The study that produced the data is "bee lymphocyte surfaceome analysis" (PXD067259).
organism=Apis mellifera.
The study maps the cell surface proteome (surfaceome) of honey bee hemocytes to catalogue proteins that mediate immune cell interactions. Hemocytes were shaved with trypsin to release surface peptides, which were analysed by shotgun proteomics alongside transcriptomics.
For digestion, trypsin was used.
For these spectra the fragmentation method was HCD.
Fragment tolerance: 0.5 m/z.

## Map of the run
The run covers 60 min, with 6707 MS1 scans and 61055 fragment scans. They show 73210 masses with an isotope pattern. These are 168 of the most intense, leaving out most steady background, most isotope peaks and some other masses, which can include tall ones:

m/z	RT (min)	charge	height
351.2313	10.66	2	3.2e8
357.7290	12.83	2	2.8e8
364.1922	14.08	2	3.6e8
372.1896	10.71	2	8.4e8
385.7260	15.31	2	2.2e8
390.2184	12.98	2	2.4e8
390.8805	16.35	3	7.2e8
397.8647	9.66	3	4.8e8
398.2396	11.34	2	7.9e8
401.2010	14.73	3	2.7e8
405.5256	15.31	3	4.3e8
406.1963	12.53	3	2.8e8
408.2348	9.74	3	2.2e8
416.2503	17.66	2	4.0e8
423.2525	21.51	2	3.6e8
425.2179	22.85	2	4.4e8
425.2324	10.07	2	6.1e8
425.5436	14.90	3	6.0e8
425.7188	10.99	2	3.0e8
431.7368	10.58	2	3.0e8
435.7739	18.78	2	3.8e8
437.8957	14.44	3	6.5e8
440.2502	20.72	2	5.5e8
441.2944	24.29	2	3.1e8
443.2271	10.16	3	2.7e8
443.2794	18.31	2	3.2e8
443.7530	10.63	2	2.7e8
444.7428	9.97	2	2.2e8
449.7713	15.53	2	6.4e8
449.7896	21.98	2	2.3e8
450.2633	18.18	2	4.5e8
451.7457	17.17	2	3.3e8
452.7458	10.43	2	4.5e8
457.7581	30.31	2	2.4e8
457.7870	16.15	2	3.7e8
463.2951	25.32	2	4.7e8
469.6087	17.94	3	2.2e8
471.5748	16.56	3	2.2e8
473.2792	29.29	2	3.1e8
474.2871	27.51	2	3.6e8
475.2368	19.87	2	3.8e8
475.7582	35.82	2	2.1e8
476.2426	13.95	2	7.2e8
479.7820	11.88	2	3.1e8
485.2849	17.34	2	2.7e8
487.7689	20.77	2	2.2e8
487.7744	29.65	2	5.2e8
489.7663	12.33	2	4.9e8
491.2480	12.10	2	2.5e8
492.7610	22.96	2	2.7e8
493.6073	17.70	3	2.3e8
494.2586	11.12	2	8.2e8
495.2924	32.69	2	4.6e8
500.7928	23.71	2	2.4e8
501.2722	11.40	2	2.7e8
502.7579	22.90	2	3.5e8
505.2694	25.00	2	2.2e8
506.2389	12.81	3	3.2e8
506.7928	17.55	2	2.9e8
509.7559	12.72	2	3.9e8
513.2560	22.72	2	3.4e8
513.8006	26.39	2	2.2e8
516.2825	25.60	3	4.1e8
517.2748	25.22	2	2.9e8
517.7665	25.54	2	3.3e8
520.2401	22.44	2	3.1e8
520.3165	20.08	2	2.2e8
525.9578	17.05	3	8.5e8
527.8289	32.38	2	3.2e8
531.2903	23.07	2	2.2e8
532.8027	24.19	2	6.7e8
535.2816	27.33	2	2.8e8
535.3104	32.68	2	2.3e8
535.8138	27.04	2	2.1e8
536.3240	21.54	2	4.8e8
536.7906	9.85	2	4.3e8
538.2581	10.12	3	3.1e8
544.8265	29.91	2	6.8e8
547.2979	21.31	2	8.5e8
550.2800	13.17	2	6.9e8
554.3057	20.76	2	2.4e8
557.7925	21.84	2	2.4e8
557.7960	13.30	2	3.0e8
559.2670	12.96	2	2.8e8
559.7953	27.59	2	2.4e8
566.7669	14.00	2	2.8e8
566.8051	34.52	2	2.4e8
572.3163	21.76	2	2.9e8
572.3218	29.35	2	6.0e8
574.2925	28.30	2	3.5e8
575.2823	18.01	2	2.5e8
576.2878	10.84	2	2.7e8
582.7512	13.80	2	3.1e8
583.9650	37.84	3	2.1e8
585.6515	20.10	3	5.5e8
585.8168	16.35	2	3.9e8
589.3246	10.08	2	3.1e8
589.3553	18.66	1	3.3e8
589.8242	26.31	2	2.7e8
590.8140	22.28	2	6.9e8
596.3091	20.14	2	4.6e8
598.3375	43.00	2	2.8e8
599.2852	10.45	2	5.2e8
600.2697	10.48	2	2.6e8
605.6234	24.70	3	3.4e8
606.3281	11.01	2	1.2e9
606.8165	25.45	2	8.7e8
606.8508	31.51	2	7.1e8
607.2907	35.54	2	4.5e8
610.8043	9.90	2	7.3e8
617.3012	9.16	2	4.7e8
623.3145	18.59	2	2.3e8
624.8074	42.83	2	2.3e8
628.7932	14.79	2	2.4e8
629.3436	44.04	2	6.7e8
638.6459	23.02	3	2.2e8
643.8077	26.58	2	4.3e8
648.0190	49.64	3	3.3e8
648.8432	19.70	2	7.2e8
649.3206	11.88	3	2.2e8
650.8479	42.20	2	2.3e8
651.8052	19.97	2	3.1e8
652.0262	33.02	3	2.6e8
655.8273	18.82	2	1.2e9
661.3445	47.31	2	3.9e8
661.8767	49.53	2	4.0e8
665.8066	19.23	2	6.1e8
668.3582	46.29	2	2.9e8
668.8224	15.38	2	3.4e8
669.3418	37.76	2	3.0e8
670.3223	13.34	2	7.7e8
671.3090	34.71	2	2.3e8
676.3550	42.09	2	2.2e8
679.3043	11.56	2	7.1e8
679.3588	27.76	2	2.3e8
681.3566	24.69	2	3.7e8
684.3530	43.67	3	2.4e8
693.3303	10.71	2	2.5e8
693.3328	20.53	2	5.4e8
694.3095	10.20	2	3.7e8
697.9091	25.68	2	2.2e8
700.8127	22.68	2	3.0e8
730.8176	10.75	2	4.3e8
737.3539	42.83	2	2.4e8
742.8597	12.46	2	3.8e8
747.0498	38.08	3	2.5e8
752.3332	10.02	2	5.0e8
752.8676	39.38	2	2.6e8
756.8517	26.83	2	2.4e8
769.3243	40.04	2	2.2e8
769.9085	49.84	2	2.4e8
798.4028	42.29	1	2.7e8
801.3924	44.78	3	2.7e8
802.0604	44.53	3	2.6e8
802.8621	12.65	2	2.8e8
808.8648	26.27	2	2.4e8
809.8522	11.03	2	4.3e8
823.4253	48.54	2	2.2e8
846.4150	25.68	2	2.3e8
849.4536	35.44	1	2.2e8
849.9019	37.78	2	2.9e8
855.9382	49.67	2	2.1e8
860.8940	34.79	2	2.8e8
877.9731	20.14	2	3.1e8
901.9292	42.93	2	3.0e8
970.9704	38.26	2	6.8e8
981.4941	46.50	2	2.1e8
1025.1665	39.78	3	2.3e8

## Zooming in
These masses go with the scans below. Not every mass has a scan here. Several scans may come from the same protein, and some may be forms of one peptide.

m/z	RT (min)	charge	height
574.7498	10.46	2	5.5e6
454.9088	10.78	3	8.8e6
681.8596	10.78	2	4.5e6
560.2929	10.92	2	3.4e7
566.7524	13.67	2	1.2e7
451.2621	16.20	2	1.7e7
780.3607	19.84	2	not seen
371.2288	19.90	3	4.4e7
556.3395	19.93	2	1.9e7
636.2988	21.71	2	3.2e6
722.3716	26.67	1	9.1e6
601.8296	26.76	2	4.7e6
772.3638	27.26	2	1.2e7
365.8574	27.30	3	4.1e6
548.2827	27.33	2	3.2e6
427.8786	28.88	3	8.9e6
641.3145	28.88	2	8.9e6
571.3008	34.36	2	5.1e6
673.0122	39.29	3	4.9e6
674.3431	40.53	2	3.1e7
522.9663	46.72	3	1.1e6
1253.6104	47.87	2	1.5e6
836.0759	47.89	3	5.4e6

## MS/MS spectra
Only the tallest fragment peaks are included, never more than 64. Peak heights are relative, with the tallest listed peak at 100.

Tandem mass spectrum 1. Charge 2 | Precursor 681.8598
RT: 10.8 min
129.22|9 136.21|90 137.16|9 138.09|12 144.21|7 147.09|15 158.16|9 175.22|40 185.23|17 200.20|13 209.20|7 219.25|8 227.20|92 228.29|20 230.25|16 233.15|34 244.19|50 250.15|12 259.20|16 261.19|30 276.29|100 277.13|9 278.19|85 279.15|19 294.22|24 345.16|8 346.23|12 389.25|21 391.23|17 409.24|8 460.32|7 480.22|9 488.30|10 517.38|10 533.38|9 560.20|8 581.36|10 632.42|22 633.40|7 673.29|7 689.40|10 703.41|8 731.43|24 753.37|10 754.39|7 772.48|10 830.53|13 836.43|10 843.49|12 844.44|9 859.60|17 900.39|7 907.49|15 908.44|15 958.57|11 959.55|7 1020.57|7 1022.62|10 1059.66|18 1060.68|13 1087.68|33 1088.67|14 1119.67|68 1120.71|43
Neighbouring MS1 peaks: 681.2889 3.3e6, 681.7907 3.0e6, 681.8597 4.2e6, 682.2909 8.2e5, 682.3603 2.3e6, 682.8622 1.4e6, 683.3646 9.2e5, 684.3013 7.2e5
Proposed peptides:
1. SRPYQVVQETR [secure]
Labelled peaks: 276.29 y(2) | 227.20 b(2)-NH3 | 136.21 imm Y | 1119.67 y(9) | 244.19 b(2) | 1120.71 y(9) M+1 | 175.22 y(1) | 1087.68 b(9) | 731.43 b(6) or y(6) | 632.42 y(5) or b(5) | 1059.66 a(9) | 859.60 y(7) | 259.20 y(2)-NH3 | 1088.67 b(9) M+1 | 830.53 b(7) | 958.57 b(8) | 1022.62 y(8) | 533.38 y(4) | 158.16 y(1)-NH3 | 703.41 a(6) | 959.55 b(8) M+1

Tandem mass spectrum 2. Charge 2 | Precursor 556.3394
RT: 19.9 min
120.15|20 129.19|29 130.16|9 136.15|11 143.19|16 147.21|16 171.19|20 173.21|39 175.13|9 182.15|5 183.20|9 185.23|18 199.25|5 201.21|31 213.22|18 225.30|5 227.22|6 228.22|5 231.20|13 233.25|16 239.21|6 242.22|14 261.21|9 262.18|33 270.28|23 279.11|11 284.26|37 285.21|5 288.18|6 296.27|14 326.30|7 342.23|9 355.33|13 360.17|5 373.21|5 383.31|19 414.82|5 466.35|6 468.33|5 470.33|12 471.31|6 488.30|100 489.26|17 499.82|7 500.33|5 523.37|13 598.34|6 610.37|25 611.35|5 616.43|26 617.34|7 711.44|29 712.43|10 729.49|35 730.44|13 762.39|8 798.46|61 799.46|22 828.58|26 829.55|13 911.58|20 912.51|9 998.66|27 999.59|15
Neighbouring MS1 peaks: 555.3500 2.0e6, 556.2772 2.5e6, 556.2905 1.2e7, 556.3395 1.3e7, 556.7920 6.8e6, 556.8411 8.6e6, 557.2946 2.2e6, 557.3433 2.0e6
Proposed peptides:
1. LGIVLKPEDK [secure]
Labelled peaks: 488.30 y(4) | 284.26 b(3) | 729.49 y(6) | 262.18 y(2) | 711.44 y(6)-H2O | 129.19 y(1)-H2O | 998.66 y(9) | 828.58 y(7) | 616.43 y(5) | 171.19 b(2) | 383.31 b(4) | 489.26 y(4) M+1 | 143.19 a(2) | 147.21 y(1) | 999.59 y(9) M+1 | 355.33 a(4) | 829.55 y(7) M+1 | 730.44 y(6) M+1 | 470.33 y(4)-H2O | 499.82 y(9) 2+ | 617.34 y(5) M+1 | 598.34 y(5)-H2O | 414.82 y(7) 2+ | 373.21 y(3)-H2O | 468.33 a(5)

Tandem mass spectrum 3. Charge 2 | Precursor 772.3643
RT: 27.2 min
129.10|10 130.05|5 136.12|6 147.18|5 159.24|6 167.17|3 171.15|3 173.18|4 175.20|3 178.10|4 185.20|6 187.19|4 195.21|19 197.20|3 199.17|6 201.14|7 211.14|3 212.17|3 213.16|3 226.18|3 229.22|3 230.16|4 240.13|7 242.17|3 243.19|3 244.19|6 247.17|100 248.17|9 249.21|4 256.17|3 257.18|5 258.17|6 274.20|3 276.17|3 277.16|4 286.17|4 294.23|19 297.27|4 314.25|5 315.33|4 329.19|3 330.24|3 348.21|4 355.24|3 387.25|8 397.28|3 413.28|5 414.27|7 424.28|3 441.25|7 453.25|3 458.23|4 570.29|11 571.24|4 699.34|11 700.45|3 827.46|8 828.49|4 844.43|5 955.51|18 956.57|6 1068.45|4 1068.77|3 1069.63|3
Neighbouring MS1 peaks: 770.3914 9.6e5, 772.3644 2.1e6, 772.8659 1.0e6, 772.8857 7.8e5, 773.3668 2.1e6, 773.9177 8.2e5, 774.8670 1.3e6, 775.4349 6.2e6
Proposed peptides:
1. GHVFEEQQIAGTPM [secure]
Labelled peaks: 247.17 y(2) | 195.21 b(2) | 294.23 b(3) | 955.51 b(8) | 699.34 b(6) | 570.29 b(5) | 827.46 b(7) | 387.25 y(4)-H2O | 441.25 b(4) | 413.28 a(4) | 458.23 y(5)-H2O | 571.24 b(5) M+1 | 348.21 y(3) | 229.22 y(2)-H2O | 276.17 b(3)-H2O | 167.17 a(2)

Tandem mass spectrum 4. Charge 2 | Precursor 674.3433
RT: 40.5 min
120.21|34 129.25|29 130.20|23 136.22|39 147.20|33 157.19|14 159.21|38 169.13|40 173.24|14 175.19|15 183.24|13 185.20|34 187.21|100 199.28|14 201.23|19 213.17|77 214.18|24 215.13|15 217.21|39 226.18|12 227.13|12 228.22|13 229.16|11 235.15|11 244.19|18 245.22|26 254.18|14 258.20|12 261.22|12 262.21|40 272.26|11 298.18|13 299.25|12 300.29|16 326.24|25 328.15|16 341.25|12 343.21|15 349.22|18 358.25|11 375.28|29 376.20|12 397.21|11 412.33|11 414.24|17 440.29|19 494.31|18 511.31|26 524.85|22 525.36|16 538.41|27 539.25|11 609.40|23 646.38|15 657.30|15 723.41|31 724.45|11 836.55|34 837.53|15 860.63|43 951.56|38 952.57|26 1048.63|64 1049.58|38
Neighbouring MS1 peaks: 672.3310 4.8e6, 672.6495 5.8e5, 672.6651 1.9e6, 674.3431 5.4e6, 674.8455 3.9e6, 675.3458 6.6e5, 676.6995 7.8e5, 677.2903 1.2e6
Proposed peptides:
1. EGLPDLNAYLDK [secure]
Labelled peaks: 187.21 b(2) | 1048.63 y(9) | 262.21 y(2) | 169.13 b(2)-H2O | 136.22 imm Y | 1049.58 y(9) M+1 | 951.56 y(8) | 159.21 a(2) | 836.55 y(7) | 147.20 y(1) | 723.41 y(6) | 129.25 y(1)-H2O | 375.28 y(3) | 538.41 y(4) | 952.57 y(8) M+1 | 245.22 y(2)-NH3 | 609.40 y(5) | 524.85 y(9) 2+ | 494.31 b(5)-H2O | 244.19 y(2)-H2O | 300.29 b(3) | 837.53 y(7) M+1 | 724.45 y(6) M+1 | 397.21 b(4) | 539.25 y(4) M+1 | 358.25 y(3)-NH3 | 272.26 a(3)

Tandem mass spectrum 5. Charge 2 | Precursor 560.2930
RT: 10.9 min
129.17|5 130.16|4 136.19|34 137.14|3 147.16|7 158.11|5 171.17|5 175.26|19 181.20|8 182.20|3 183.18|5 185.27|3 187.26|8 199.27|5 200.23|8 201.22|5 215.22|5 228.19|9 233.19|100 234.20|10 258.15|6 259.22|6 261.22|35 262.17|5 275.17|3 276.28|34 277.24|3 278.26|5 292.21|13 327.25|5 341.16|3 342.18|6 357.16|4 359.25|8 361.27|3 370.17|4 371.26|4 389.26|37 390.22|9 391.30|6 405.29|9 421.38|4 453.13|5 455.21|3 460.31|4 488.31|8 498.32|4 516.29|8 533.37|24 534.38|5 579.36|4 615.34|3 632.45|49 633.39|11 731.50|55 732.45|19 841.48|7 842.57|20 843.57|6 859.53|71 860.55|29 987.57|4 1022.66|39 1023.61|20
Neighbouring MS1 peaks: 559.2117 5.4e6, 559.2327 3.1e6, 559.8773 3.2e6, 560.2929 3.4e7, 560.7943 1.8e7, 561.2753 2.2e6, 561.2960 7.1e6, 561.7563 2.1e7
Compared with scan 1, the neutral mass is about 243.13 Da lighter. Shared peaks include scan 1's y(1), y(2), y(4), y(7) and y(8).
Proposed peptides:
1. PYQVVQETR [secure]
Labelled peaks: 233.19 a(2) | 859.53 y(7) | 731.50 y(6) | 632.45 y(5) | 1022.66 y(8) | 389.26 b(3) | 261.22 b(2) | 276.28 y(2) | 136.19 imm Y | 860.55 y(7) M+1 | 533.37 y(4) | 842.57 y(7)-NH3 | 1023.61 y(8) M+1 | 175.26 y(1) | 732.45 y(6) M+1 | 633.39 y(5) M+1 | 390.22 b(3) M+1 | 405.29 y(3) | 488.31 b(4) | 516.29 y(4)-NH3 | 841.48 y(7)-H2O | 843.57 y(7)-NH3 M+1 | 534.38 y(4) M+1 | 158.11 y(1)-NH3 | 371.26 b(3)-H2O | 460.31 a(4) | 361.27 a(3) | 615.34 y(5)-NH3

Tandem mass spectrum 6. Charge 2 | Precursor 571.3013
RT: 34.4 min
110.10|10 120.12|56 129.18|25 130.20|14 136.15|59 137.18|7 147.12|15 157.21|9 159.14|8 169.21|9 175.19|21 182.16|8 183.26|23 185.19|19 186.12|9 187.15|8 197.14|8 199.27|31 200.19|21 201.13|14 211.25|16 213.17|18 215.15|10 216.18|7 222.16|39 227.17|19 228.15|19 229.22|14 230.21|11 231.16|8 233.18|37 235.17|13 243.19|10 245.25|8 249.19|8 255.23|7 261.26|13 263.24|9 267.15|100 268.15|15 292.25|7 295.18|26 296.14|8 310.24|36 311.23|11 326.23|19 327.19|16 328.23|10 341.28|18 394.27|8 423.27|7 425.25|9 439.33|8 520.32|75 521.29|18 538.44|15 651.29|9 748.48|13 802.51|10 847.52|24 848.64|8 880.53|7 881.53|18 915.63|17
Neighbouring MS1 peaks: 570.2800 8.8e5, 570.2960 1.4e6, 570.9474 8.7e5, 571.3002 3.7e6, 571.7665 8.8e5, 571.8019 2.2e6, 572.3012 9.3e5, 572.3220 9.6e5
Proposed peptides:
1. MYVLDPIYK [secure]
Labelled peaks: 267.15 a(2) | 520.32 y(4) | 136.15 imm Y | 310.24 y(2) | 295.18 b(2) | 129.18 y(1)-H2O | 847.52 y(7) | 521.29 y(4) M+1 | 147.12 y(1) | 748.48 y(6) | 848.64 y(7) M+1 | 394.27 b(3) | 423.27 y(3) | 292.25 y(2)-H2O

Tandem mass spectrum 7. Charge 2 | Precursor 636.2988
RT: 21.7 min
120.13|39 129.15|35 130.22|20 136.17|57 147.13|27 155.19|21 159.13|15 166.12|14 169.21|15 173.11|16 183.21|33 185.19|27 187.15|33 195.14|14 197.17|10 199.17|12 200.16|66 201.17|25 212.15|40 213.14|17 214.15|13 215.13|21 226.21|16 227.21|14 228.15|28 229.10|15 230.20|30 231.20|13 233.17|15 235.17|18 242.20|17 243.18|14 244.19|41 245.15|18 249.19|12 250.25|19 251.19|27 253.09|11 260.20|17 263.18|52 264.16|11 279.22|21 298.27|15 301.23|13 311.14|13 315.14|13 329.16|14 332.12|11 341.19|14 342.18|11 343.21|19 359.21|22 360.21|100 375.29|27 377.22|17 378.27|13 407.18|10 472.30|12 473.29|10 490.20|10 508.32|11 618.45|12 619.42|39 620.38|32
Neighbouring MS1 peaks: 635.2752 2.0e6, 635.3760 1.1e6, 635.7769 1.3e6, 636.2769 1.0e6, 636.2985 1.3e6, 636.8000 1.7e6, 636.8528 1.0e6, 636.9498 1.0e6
Proposed peptides: unknown

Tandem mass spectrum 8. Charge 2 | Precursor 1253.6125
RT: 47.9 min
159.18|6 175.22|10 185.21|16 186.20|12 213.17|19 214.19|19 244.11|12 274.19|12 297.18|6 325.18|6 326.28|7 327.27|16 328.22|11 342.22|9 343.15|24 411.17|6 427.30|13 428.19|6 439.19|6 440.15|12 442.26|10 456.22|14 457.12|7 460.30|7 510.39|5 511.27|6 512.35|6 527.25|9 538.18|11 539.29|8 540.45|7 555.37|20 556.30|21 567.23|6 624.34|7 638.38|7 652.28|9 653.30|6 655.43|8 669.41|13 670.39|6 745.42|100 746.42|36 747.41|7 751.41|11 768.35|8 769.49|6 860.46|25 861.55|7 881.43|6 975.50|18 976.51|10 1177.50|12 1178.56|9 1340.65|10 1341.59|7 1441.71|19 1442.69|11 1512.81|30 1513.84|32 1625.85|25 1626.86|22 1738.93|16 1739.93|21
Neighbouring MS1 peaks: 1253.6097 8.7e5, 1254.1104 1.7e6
Proposed peptides:
1. IVENVNVIIATYSDDDGPMGEVR [secure]
Labelled peaks: 745.42 y(7) | 746.42 y(7) M+1 | 1513.84 b(14)-H2O | 1512.81 y(14) | 860.46 y(8) | 1625.85 y(15) | 1626.86 y(15) M+1 | 1739.93 y(16) M+1 | 555.37 b(5) | 213.17 b(2) | 1441.71 y(13) | 975.50 y(9) | 1738.93 y(16) | 185.21 a(2) | 456.22 b(4) | 669.41 b(6) | 1177.50 y(11) | 274.19 y(2) | 1442.69 y(13) M+1 | 751.41 b(7)-NH3 | 976.51 y(9) M+1 | 175.22 y(1) | 1340.65 y(12) | 442.26 y(4)-H2O | 652.28 b(6)-NH3 | 342.22 b(3) | 1178.56 y(11) M+1 | 768.35 b(7) | 460.30 y(4) | 861.55 y(8) M+1 | 1341.59 y(12) M+1 | 325.18 b(3)-NH3 | 881.43 b(8) | 439.19 b(4)-NH3

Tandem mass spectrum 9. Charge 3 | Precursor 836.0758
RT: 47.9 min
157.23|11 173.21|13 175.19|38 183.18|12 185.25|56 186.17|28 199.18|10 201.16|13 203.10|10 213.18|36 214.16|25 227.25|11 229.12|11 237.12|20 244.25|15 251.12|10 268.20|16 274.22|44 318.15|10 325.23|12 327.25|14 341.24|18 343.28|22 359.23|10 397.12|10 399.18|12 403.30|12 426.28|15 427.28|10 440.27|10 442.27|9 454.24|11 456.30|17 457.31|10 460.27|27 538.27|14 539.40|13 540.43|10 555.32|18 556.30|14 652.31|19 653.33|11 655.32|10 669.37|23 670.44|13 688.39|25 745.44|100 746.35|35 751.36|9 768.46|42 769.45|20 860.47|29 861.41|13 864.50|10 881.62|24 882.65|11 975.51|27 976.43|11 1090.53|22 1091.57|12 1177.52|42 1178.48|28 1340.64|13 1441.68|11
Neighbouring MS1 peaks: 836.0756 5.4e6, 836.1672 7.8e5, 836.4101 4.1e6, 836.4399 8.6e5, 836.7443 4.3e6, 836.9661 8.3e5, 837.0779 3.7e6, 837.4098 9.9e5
The same neutral mass as scan 8, in a different charge state and at about the same time. Recurring here: scan 8's y(2), y(4), y(7), y(8), y(9), y(11), y(12) and y(13).
Proposed peptides:
1. IVENVNVIIATYSDDDGPMGEVR [secure]
Labelled peaks: 745.44 y(7) | 185.25 a(2) | 274.22 y(2) | 768.46 b(7) | 1177.52 y(11) | 175.19 y(1) | 213.18 b(2) | 746.35 y(7) M+1 | 860.47 y(8) | 1178.48 y(11) M+1 | 460.27 y(4) | 975.51 y(9) | 688.39 y(6) | 881.62 b(8) or b(16) 2+ | 669.37 b(6) | 1090.53 y(10) | 769.45 b(7) M+1 | 555.32 b(5) | 456.30 b(4) | 670.44 b(6) M+1 | 861.41 y(8) M+1 | 1340.64 y(12) | 403.30 y(3) | 1091.57 y(10) M+1 | 157.23 y(1)-H2O | 1441.68 y(13) | 864.50 b(8)-NH3 | 442.27 y(4)-H2O

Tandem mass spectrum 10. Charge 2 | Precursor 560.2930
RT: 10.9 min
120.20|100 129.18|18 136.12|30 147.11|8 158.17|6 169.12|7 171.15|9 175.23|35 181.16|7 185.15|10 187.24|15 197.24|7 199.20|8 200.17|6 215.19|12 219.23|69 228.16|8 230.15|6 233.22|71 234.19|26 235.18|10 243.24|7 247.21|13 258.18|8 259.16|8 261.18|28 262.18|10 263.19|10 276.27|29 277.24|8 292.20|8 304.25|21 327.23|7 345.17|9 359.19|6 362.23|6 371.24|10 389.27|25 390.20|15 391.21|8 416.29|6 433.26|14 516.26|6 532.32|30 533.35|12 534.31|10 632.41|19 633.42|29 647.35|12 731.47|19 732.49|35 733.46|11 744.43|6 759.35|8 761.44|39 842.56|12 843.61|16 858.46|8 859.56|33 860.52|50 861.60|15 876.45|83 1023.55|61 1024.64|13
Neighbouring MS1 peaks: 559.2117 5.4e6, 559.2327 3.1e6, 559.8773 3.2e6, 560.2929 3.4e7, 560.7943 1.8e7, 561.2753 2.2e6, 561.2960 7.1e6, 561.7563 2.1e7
The same precursor as scan 5 and at about the same time. Shared peaks include scan 5's b(2), b(3), y(1), y(2), y(4), y(5), y(6) and y(7).
Proposed peptides:
1. PYQVVQETR [secure]
Labelled peaks: 233.22 a(2) | 175.23 y(1) | 859.56 y(7) | 136.12 imm Y | 276.27 y(2) | 261.18 b(2) | 389.27 b(3) | 731.47 y(6) | 632.41 y(5) | 533.35 y(4) | 842.56 y(7)-NH3 | 371.24 b(3)-H2O | 243.24 b(2)-H2O | 516.26 y(4)-NH3 | 158.17 y(1)-NH3

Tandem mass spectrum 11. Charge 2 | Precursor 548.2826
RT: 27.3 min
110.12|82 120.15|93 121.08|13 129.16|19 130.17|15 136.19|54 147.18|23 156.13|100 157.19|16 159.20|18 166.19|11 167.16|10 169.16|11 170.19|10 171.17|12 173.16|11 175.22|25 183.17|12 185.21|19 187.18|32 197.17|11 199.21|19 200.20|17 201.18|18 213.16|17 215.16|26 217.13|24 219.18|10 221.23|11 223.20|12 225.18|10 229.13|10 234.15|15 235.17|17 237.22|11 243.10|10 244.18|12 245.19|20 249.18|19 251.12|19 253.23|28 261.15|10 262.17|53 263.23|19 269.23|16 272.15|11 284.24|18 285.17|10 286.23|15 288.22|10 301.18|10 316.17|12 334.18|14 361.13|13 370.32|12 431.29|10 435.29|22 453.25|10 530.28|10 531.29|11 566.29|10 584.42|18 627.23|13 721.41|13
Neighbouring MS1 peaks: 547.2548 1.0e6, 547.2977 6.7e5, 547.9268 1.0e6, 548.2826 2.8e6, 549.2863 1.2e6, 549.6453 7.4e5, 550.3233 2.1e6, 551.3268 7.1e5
Proposed peptides:
1. FNIHDVTLH [secure]
Labelled peaks: 156.13 y(1) | 110.12 imm H | 262.17 b(2) | 245.19 b(2)-NH3 | 584.42 y(5) | 269.23 y(2) | 234.15 a(2) | 627.23 b(5) | 721.41 y(6) | 244.18 b(2)-H2O | 370.32 y(3)

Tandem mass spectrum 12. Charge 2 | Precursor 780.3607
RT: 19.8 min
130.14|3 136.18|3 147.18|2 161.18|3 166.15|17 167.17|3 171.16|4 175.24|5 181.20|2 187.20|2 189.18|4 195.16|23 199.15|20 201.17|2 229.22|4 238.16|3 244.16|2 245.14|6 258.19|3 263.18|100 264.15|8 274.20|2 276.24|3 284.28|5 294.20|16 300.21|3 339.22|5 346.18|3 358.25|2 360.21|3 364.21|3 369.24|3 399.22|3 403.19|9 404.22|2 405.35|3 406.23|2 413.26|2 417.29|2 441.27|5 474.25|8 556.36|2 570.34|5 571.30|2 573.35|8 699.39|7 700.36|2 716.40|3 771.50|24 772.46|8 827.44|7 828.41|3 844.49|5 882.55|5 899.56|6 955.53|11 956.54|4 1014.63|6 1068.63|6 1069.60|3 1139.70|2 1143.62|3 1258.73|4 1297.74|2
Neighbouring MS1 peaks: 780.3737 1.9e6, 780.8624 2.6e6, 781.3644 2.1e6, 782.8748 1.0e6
Compared with scan 3, this peptide measures about 15.99 Da heavier. The peaks in common include that scan's b(2), b(3), b(4), b(5), b(6), b(7) and b(8). Shifted by that mass: that scan's y(2) to 263.18, y(3) to 364.21.
Proposed peptides:
1. GHVFEEQQIAGTPM[Oxidation] [secure]
Labelled peaks: 263.18 y(2) | 771.50 prec-H2O 2+ | 195.16 b(2) | 166.15 y(1) | 294.20 b(3) | 955.53 b(8) | 403.19 y(4)-H2O | 474.25 y(5)-H2O | 699.39 b(6) | 827.44 b(7) | 245.14 y(2)-H2O | 1068.63 b(9) | 570.34 b(5) | 844.49 y(8)-NH3 | 441.27 b(4) | 956.54 b(8) M+1 | 364.21 y(3) | 346.18 y(3)-H2O | 716.40 y(7)-NH3 | 1069.60 b(9) M+1 | 276.24 b(3)-H2O | 828.41 b(7) M+1 | 413.26 a(4) | 1139.70 b(10) | 700.36 b(6) M+1 | 571.30 b(5) M+1 | 1297.74 b(12)

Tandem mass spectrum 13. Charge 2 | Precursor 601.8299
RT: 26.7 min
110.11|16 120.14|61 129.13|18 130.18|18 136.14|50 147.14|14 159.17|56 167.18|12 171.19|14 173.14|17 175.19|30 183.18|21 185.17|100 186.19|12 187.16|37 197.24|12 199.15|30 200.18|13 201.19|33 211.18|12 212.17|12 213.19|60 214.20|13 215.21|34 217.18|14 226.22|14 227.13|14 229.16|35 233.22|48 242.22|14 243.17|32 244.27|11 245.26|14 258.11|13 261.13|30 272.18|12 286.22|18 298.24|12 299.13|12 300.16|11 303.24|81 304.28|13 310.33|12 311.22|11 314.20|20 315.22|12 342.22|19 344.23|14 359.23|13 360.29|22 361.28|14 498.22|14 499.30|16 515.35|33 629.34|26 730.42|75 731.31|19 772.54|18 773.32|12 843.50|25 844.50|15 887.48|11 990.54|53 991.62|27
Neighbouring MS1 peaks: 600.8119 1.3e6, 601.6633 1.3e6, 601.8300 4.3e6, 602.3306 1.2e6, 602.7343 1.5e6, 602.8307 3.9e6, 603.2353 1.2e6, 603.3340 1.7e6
Proposed peptides:
1. LVFITNPDQR [secure]
Labelled peaks: 185.17 a(2) | 303.24 y(2) | 730.42 y(6) | 120.14 imm F | 213.19 b(2) | 990.54 y(8) | 515.35 y(4) | 175.19 y(1) | 991.62 y(8) M+1 | 629.34 y(5) | 843.50 y(7) | 360.29 b(3) | 731.31 y(6) M+1 | 342.22 b(3)-H2O | 286.22 y(2)-NH3 | 844.50 y(7) M+1

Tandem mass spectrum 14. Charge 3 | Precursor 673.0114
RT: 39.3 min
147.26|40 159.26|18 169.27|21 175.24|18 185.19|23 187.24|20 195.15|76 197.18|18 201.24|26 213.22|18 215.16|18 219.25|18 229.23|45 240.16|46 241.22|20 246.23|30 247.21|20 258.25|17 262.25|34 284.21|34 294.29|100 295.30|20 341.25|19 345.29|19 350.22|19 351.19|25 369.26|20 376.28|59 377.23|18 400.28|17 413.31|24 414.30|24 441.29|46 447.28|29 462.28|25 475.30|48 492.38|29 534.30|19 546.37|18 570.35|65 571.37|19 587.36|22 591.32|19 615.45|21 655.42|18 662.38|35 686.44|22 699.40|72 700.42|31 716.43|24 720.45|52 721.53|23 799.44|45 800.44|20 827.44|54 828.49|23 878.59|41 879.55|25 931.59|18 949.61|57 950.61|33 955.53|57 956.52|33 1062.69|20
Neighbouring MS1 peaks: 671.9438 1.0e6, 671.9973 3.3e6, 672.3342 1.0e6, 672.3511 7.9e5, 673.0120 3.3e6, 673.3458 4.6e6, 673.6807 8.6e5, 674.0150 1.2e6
Compared with scan 3, this peptide measures about 473.30 Da heavier. Shared peaks include that scan's b(2), b(3), b(4), b(6), b(7) and b(8). Moved by the same mass: scan 3's y(2) to 720.45 (y(6) here).
Proposed peptides:
1. GHVFEEQQIAGTPMFVVK [secure]
Labelled peaks: 294.29 b(3) | 195.15 b(2) | 699.40 b(6) | 570.35 b(5) or b(10) 2+ | 949.61 y(9) | 955.53 b(8) | 827.44 b(7) | 720.45 y(6) | 475.30 y(9) 2+ | 441.29 b(4) | 878.59 y(8) | 147.26 y(1) | 950.61 y(9) M+1 | 956.52 b(8) M+1 | 700.42 b(6) M+1 | 246.23 y(2) | 492.38 y(4) | 879.55 y(8) M+1 | 413.31 a(4) | 721.53 y(6) M+1 | 828.49 b(7) M+1 | 1062.69 y(10) | 350.22 b(6) 2+ | 345.29 y(3) | 931.59 y(9)-H2O

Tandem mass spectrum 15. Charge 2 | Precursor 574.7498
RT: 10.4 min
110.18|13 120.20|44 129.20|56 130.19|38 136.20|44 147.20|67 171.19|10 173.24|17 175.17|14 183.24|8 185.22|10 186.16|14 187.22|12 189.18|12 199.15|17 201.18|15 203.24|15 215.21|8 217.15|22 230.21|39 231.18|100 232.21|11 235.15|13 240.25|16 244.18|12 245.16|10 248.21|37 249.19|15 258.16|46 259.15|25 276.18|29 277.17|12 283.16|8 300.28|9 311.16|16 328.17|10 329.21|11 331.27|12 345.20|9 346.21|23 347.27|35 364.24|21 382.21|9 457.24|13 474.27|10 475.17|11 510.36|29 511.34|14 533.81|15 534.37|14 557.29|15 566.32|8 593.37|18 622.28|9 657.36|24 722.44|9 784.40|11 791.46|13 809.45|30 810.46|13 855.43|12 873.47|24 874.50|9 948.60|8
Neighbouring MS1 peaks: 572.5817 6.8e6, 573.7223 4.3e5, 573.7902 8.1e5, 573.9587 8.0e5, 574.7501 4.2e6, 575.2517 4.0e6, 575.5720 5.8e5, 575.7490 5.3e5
Proposed peptides:
1. QFSEM[Oxidation]YAEK [secure]
Labelled peaks: 147.20 y(1) | 129.20 y(1)-H2O | 258.16 b(2)-H2O | 136.20 imm Y | 120.20 imm F | 248.21 a(2) | 347.27 y(3) | 510.36 y(4) | 276.18 y(2) or b(2) | 873.47 y(7) | 657.36 y(5) | 346.21 b(3)-NH3 | 855.43 b(7)-H2O or y(7)-H2O | 329.21 y(3)-H2O or y(5) 2+ | 784.40 b(6)-H2O | 474.27 b(4)-H2O | 622.28 b(5)-NH3 | 874.50 y(7) M+1 | 345.20 b(3)-H2O

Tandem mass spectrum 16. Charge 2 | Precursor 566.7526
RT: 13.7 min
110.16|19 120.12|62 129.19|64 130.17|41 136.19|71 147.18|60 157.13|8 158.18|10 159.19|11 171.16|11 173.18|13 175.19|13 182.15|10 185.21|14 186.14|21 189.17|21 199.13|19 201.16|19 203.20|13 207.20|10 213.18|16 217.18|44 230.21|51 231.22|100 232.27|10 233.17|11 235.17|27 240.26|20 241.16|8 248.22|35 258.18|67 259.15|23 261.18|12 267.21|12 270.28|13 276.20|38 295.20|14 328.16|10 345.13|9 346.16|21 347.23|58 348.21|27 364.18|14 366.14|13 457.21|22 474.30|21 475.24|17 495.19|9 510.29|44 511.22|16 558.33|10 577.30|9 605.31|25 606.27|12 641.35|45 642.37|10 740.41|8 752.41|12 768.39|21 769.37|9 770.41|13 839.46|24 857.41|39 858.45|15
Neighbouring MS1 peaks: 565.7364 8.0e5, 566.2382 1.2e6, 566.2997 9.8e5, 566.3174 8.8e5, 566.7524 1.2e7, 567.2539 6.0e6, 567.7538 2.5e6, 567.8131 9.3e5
Against scan 15, this peptide measures about 15.99 Da lighter. The peaks in common include that scan's y(1), y(3) and y(4). Moved by the same mass: scan 15's y(5) to 641.35, y(7) to 857.41.
Proposed peptides:
1. QFSEMYAEK [secure]
Labelled peaks: 136.19 imm Y | 258.18 b(2)-H2O | 129.19 y(1)-H2O | 120.12 imm F | 147.18 y(1) | 347.23 y(3) | 641.35 y(5) | 510.29 y(4) | 857.41 y(7) | 276.20 y(2) or b(2) | 248.22 a(2) | 605.31 b(5)-H2O | 839.46 b(7)-H2O or y(7)-H2O | 346.16 b(3)-NH3 | 474.30 b(4)-H2O | 768.39 b(6)-H2O | 511.22 y(4) M+1 | 858.45 y(7) M+1 | 770.41 y(6) | 752.41 y(6)-H2O | 642.37 y(5) M+1 | 345.13 b(3)-H2O

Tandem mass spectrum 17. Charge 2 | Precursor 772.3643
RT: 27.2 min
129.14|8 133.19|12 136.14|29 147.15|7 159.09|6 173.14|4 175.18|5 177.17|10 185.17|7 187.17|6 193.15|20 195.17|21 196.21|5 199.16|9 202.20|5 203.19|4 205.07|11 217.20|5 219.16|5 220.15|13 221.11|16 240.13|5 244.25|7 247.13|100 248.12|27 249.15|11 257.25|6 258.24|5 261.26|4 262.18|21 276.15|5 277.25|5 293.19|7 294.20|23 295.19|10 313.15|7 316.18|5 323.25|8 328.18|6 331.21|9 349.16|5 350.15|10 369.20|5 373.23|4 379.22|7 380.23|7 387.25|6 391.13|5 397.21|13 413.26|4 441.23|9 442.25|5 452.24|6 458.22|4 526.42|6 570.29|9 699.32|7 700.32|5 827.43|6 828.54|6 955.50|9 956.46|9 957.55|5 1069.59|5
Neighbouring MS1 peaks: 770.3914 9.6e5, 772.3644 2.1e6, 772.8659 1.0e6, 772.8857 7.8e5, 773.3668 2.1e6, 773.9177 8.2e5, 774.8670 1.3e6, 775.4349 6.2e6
Same precursor as scan 3 and at about the same time. The peaks in common include that scan's b(2), b(3), b(4), b(5), b(6), b(8) and y(2).
Proposed peptides:
1. GHVFEEQQIAGTPM [secure]
Labelled peaks: 247.13 y(2) | 294.20 b(3) | 195.17 b(2) | 177.17 b(2)-H2O | 441.23 b(4) | 570.29 b(5) | 955.50 b(8) | 699.32 b(6) | 387.25 y(4)-H2O | 276.15 b(3)-H2O | 413.26 a(4) | 458.22 y(5)-H2O

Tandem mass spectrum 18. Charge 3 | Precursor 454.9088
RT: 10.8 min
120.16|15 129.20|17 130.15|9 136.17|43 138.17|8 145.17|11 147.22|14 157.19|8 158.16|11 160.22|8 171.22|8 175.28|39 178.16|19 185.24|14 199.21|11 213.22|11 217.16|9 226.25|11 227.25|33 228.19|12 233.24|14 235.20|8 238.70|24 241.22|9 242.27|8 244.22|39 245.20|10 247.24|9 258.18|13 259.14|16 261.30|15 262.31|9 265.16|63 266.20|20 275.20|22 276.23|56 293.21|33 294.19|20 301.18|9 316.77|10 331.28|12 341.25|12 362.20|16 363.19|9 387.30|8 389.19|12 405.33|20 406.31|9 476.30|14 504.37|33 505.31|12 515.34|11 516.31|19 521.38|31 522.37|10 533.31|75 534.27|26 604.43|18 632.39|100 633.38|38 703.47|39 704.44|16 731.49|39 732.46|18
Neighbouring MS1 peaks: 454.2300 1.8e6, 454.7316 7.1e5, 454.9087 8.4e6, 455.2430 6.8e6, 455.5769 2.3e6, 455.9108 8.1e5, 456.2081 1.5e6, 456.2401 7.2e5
Same neutral mass as scan 1, at another charge and at about the same time. Shared peaks include that scan's b(2), y(1), y(2) and y(4).
Proposed peptides:
1. SRPYQVVQETR [secure]
Labelled peaks: 632.39 y(5) or b(5) | 533.31 y(4) | 276.23 y(2) | 136.17 imm Y | 731.49 y(6) or b(6) | 175.28 y(1) | 244.22 b(2) | 504.37 b(4) | 534.27 y(4) M+1 | 405.33 y(3) | 516.31 y(4)-NH3 | 476.30 a(4) | 505.31 b(4) M+1 | 341.25 b(3) | 515.34 y(4)-H2O | 158.16 y(1)-NH3 | 226.25 b(2)-H2O | 316.77 y(5) 2+ or b(5) 2+ | 387.30 y(3)-H2O | 171.22 b(3) 2+ | 157.19 y(1)-H2O

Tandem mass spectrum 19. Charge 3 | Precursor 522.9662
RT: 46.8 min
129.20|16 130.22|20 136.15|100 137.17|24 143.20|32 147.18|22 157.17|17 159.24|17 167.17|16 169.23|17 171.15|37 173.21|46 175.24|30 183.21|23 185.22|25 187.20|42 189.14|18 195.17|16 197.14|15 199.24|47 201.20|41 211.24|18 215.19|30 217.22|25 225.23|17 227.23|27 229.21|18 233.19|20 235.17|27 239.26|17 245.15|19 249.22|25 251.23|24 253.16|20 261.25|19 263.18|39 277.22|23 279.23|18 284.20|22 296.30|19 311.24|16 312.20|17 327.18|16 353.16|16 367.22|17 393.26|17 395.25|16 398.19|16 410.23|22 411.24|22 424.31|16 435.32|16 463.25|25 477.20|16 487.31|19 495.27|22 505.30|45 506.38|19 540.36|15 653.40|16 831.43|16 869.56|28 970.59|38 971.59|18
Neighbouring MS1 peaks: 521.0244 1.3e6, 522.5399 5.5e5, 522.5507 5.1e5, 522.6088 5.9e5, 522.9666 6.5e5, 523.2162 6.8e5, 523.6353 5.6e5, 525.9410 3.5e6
Proposed peptides:
1. VAILSITSELEHVR [secure]
Labelled peaks: 199.24 b(4) 2+ | 505.30 b(10)-H2O 2+ | 970.59 y(8) | 171.15 b(2) | 143.20 a(2) | 175.24 y(1) | 869.56 y(7) | 284.20 b(3) | 411.24 y(3) | 971.59 y(8) M+1 | 157.17 y(1)-H2O | 393.26 b(8) 2+ or y(3)-H2O | 435.32 y(7) 2+ | 653.40 y(5) | 540.36 y(4)

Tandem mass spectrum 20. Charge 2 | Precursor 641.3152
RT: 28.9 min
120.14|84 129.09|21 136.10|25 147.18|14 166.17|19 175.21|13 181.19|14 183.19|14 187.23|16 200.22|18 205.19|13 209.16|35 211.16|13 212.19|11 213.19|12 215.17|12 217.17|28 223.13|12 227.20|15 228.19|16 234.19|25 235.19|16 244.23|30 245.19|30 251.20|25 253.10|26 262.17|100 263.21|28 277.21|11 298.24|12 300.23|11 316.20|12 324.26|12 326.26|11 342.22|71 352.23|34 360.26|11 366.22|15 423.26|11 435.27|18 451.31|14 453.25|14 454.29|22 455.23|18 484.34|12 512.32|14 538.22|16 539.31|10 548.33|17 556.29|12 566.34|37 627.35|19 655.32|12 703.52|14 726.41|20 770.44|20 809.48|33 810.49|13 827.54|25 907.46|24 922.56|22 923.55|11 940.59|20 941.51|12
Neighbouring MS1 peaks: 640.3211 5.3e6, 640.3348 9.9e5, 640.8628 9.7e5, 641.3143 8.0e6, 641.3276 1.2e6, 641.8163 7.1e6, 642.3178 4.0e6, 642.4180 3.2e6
Against scan 11, this peptide measures about 186.07 Da heavier. Recurring here: scan 11's b(2) and b(5). Moved by the same mass: that scan's y(1) to 342.22 (y(3) here), y(3) to 556.29 (y(5) here), y(5) to 770.44 (y(7) here), y(6) to 907.46 (y(8) here).
Proposed peptides:
1. FNIHDVTLHAD [secure]
Labelled peaks: 262.17 b(2) | 342.22 y(3) | 809.48 b(7)-H2O | 245.19 b(2)-NH3 | 244.23 b(2)-H2O | 827.54 b(7) | 234.19 a(2) | 907.46 y(8) | 454.29 y(8) 2+ | 922.56 b(8)-H2O | 726.41 b(6) | 770.44 y(7) | 940.59 b(8) | 627.35 b(5) | 512.32 b(4) | 810.49 b(7)-H2O M+1 | 205.19 y(2) | 484.34 a(4) | 655.32 y(6) | 941.51 b(8) M+1 | 556.29 y(5)

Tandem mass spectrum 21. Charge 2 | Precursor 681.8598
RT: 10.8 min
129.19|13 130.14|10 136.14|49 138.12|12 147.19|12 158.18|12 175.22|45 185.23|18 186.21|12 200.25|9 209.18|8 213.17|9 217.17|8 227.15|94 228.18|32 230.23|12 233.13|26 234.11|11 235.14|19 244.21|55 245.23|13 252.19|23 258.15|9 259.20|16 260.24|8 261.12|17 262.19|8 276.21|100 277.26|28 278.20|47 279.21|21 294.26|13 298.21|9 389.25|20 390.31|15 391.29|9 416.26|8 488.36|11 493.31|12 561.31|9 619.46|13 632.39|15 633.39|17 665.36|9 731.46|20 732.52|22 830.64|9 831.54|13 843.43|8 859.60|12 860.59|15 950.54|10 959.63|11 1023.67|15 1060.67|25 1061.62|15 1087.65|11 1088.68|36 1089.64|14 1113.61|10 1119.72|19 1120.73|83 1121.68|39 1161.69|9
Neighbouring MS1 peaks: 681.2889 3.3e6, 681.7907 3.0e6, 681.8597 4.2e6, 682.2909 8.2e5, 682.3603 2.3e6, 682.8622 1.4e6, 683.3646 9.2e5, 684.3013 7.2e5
The same precursor as scan 1 and at about the same time. Shared peaks include that scan's b(2), b(7), b(9), y(1), y(2), y(7) and y(9).
Proposed peptides:
1. SRPYQVVQETR [secure]
Labelled peaks: 276.21 y(2) | 227.15 b(2)-NH3 | 244.21 b(2) | 136.14 imm Y | 175.22 y(1) | 731.46 y(6) or b(6) | 1119.72 y(9) | 259.20 y(2)-NH3 | 632.39 y(5) or b(5) | 158.18 y(1)-NH3 | 859.60 y(7) | 1087.65 b(9) | 830.64 b(7)

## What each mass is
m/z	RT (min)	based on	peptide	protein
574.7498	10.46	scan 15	QFSEM[Oxidation]YAEK	Translation elongation factor 2 isoform X1 (A0A7M7IFF9)
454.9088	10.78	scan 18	SRPYQVVQETR	Translation elongation factor 2 isoform X1 (A0A7M7IFF9)
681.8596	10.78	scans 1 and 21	SRPYQVVQETR	Translation elongation factor 2 isoform X1 (A0A7M7IFF9)
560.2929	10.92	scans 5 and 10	PYQVVQETR	Translation elongation factor 2 isoform X1 (A0A7M7IFF9)
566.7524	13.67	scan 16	QFSEMYAEK	Translation elongation factor 2 isoform X1 (A0A7M7IFF9)
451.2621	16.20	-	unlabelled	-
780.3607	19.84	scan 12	GHVFEEQQIAGTPM[Oxidation]	Translation elongation factor 2 isoform X1 (A0A7M7IFF9)
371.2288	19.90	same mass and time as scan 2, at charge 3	LGIVLKPEDK	Translation elongation factor 2 isoform X1 (A0A7M7IFF9)
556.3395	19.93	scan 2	LGIVLKPEDK	Translation elongation factor 2 isoform X1 (A0A7M7IFF9)
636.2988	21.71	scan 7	unlabelled	-
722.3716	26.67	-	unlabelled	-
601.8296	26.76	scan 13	LVFITNPDQR	Translation elongation factor 2 isoform X1 (A0A7M7IFF9)
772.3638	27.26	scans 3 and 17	GHVFEEQQIAGTPM	Translation elongation factor 2 isoform X1 (A0A7M7IFF9)
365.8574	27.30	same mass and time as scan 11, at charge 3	FNIHDVTLH	Translation elongation factor 2 isoform X1 (A0A7M7IFF9)
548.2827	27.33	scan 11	FNIHDVTLH	Translation elongation factor 2 isoform X1 (A0A7M7IFF9)
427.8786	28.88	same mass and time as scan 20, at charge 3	FNIHDVTLHAD	Translation elongation factor 2 isoform X1 (A0A7M7IFF9)
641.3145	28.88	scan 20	FNIHDVTLHAD	Translation elongation factor 2 isoform X1 (A0A7M7IFF9)
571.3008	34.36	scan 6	MYVLDPIYK	Translation elongation factor 2 isoform X1 (A0A7M7IFF9)
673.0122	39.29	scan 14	GHVFEEQQIAGTPMFVVK	Translation elongation factor 2 isoform X1 (A0A7M7IFF9)
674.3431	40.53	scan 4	EGLPDLNAYLDK	Translation elongation factor 2 isoform X1 (A0A7M7IFF9)
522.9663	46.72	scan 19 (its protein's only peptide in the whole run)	VAILSITSELEHVR	Small subunit processome component 20 homolog (A0A7M7MKQ3) (rests on one peptide)
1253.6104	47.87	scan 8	IVENVNVIIATYSDDDGPMGEVR	Translation elongation factor 2 isoform X1 (A0A7M7IFF9)
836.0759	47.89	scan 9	IVENVNVIIATYSDDDGPMGEVR	Translation elongation factor 2 isoform X1 (A0A7M7IFF9)

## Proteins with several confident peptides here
- Scans 1, 2, 3, 4, 5, 6, 8, 9, 10, 11, 12, 13, 14, 15, 16, 17, 18, 20 and 21: 12 peptides of Translation elongation factor 2 isoform X1 (409167, A0A7M7IFF9). These scans cover residues 86-95, 185-207, 230-238, 277-285, 305-314, 688-698, 754-771, 815-825 and 832-843 of its 844 residues.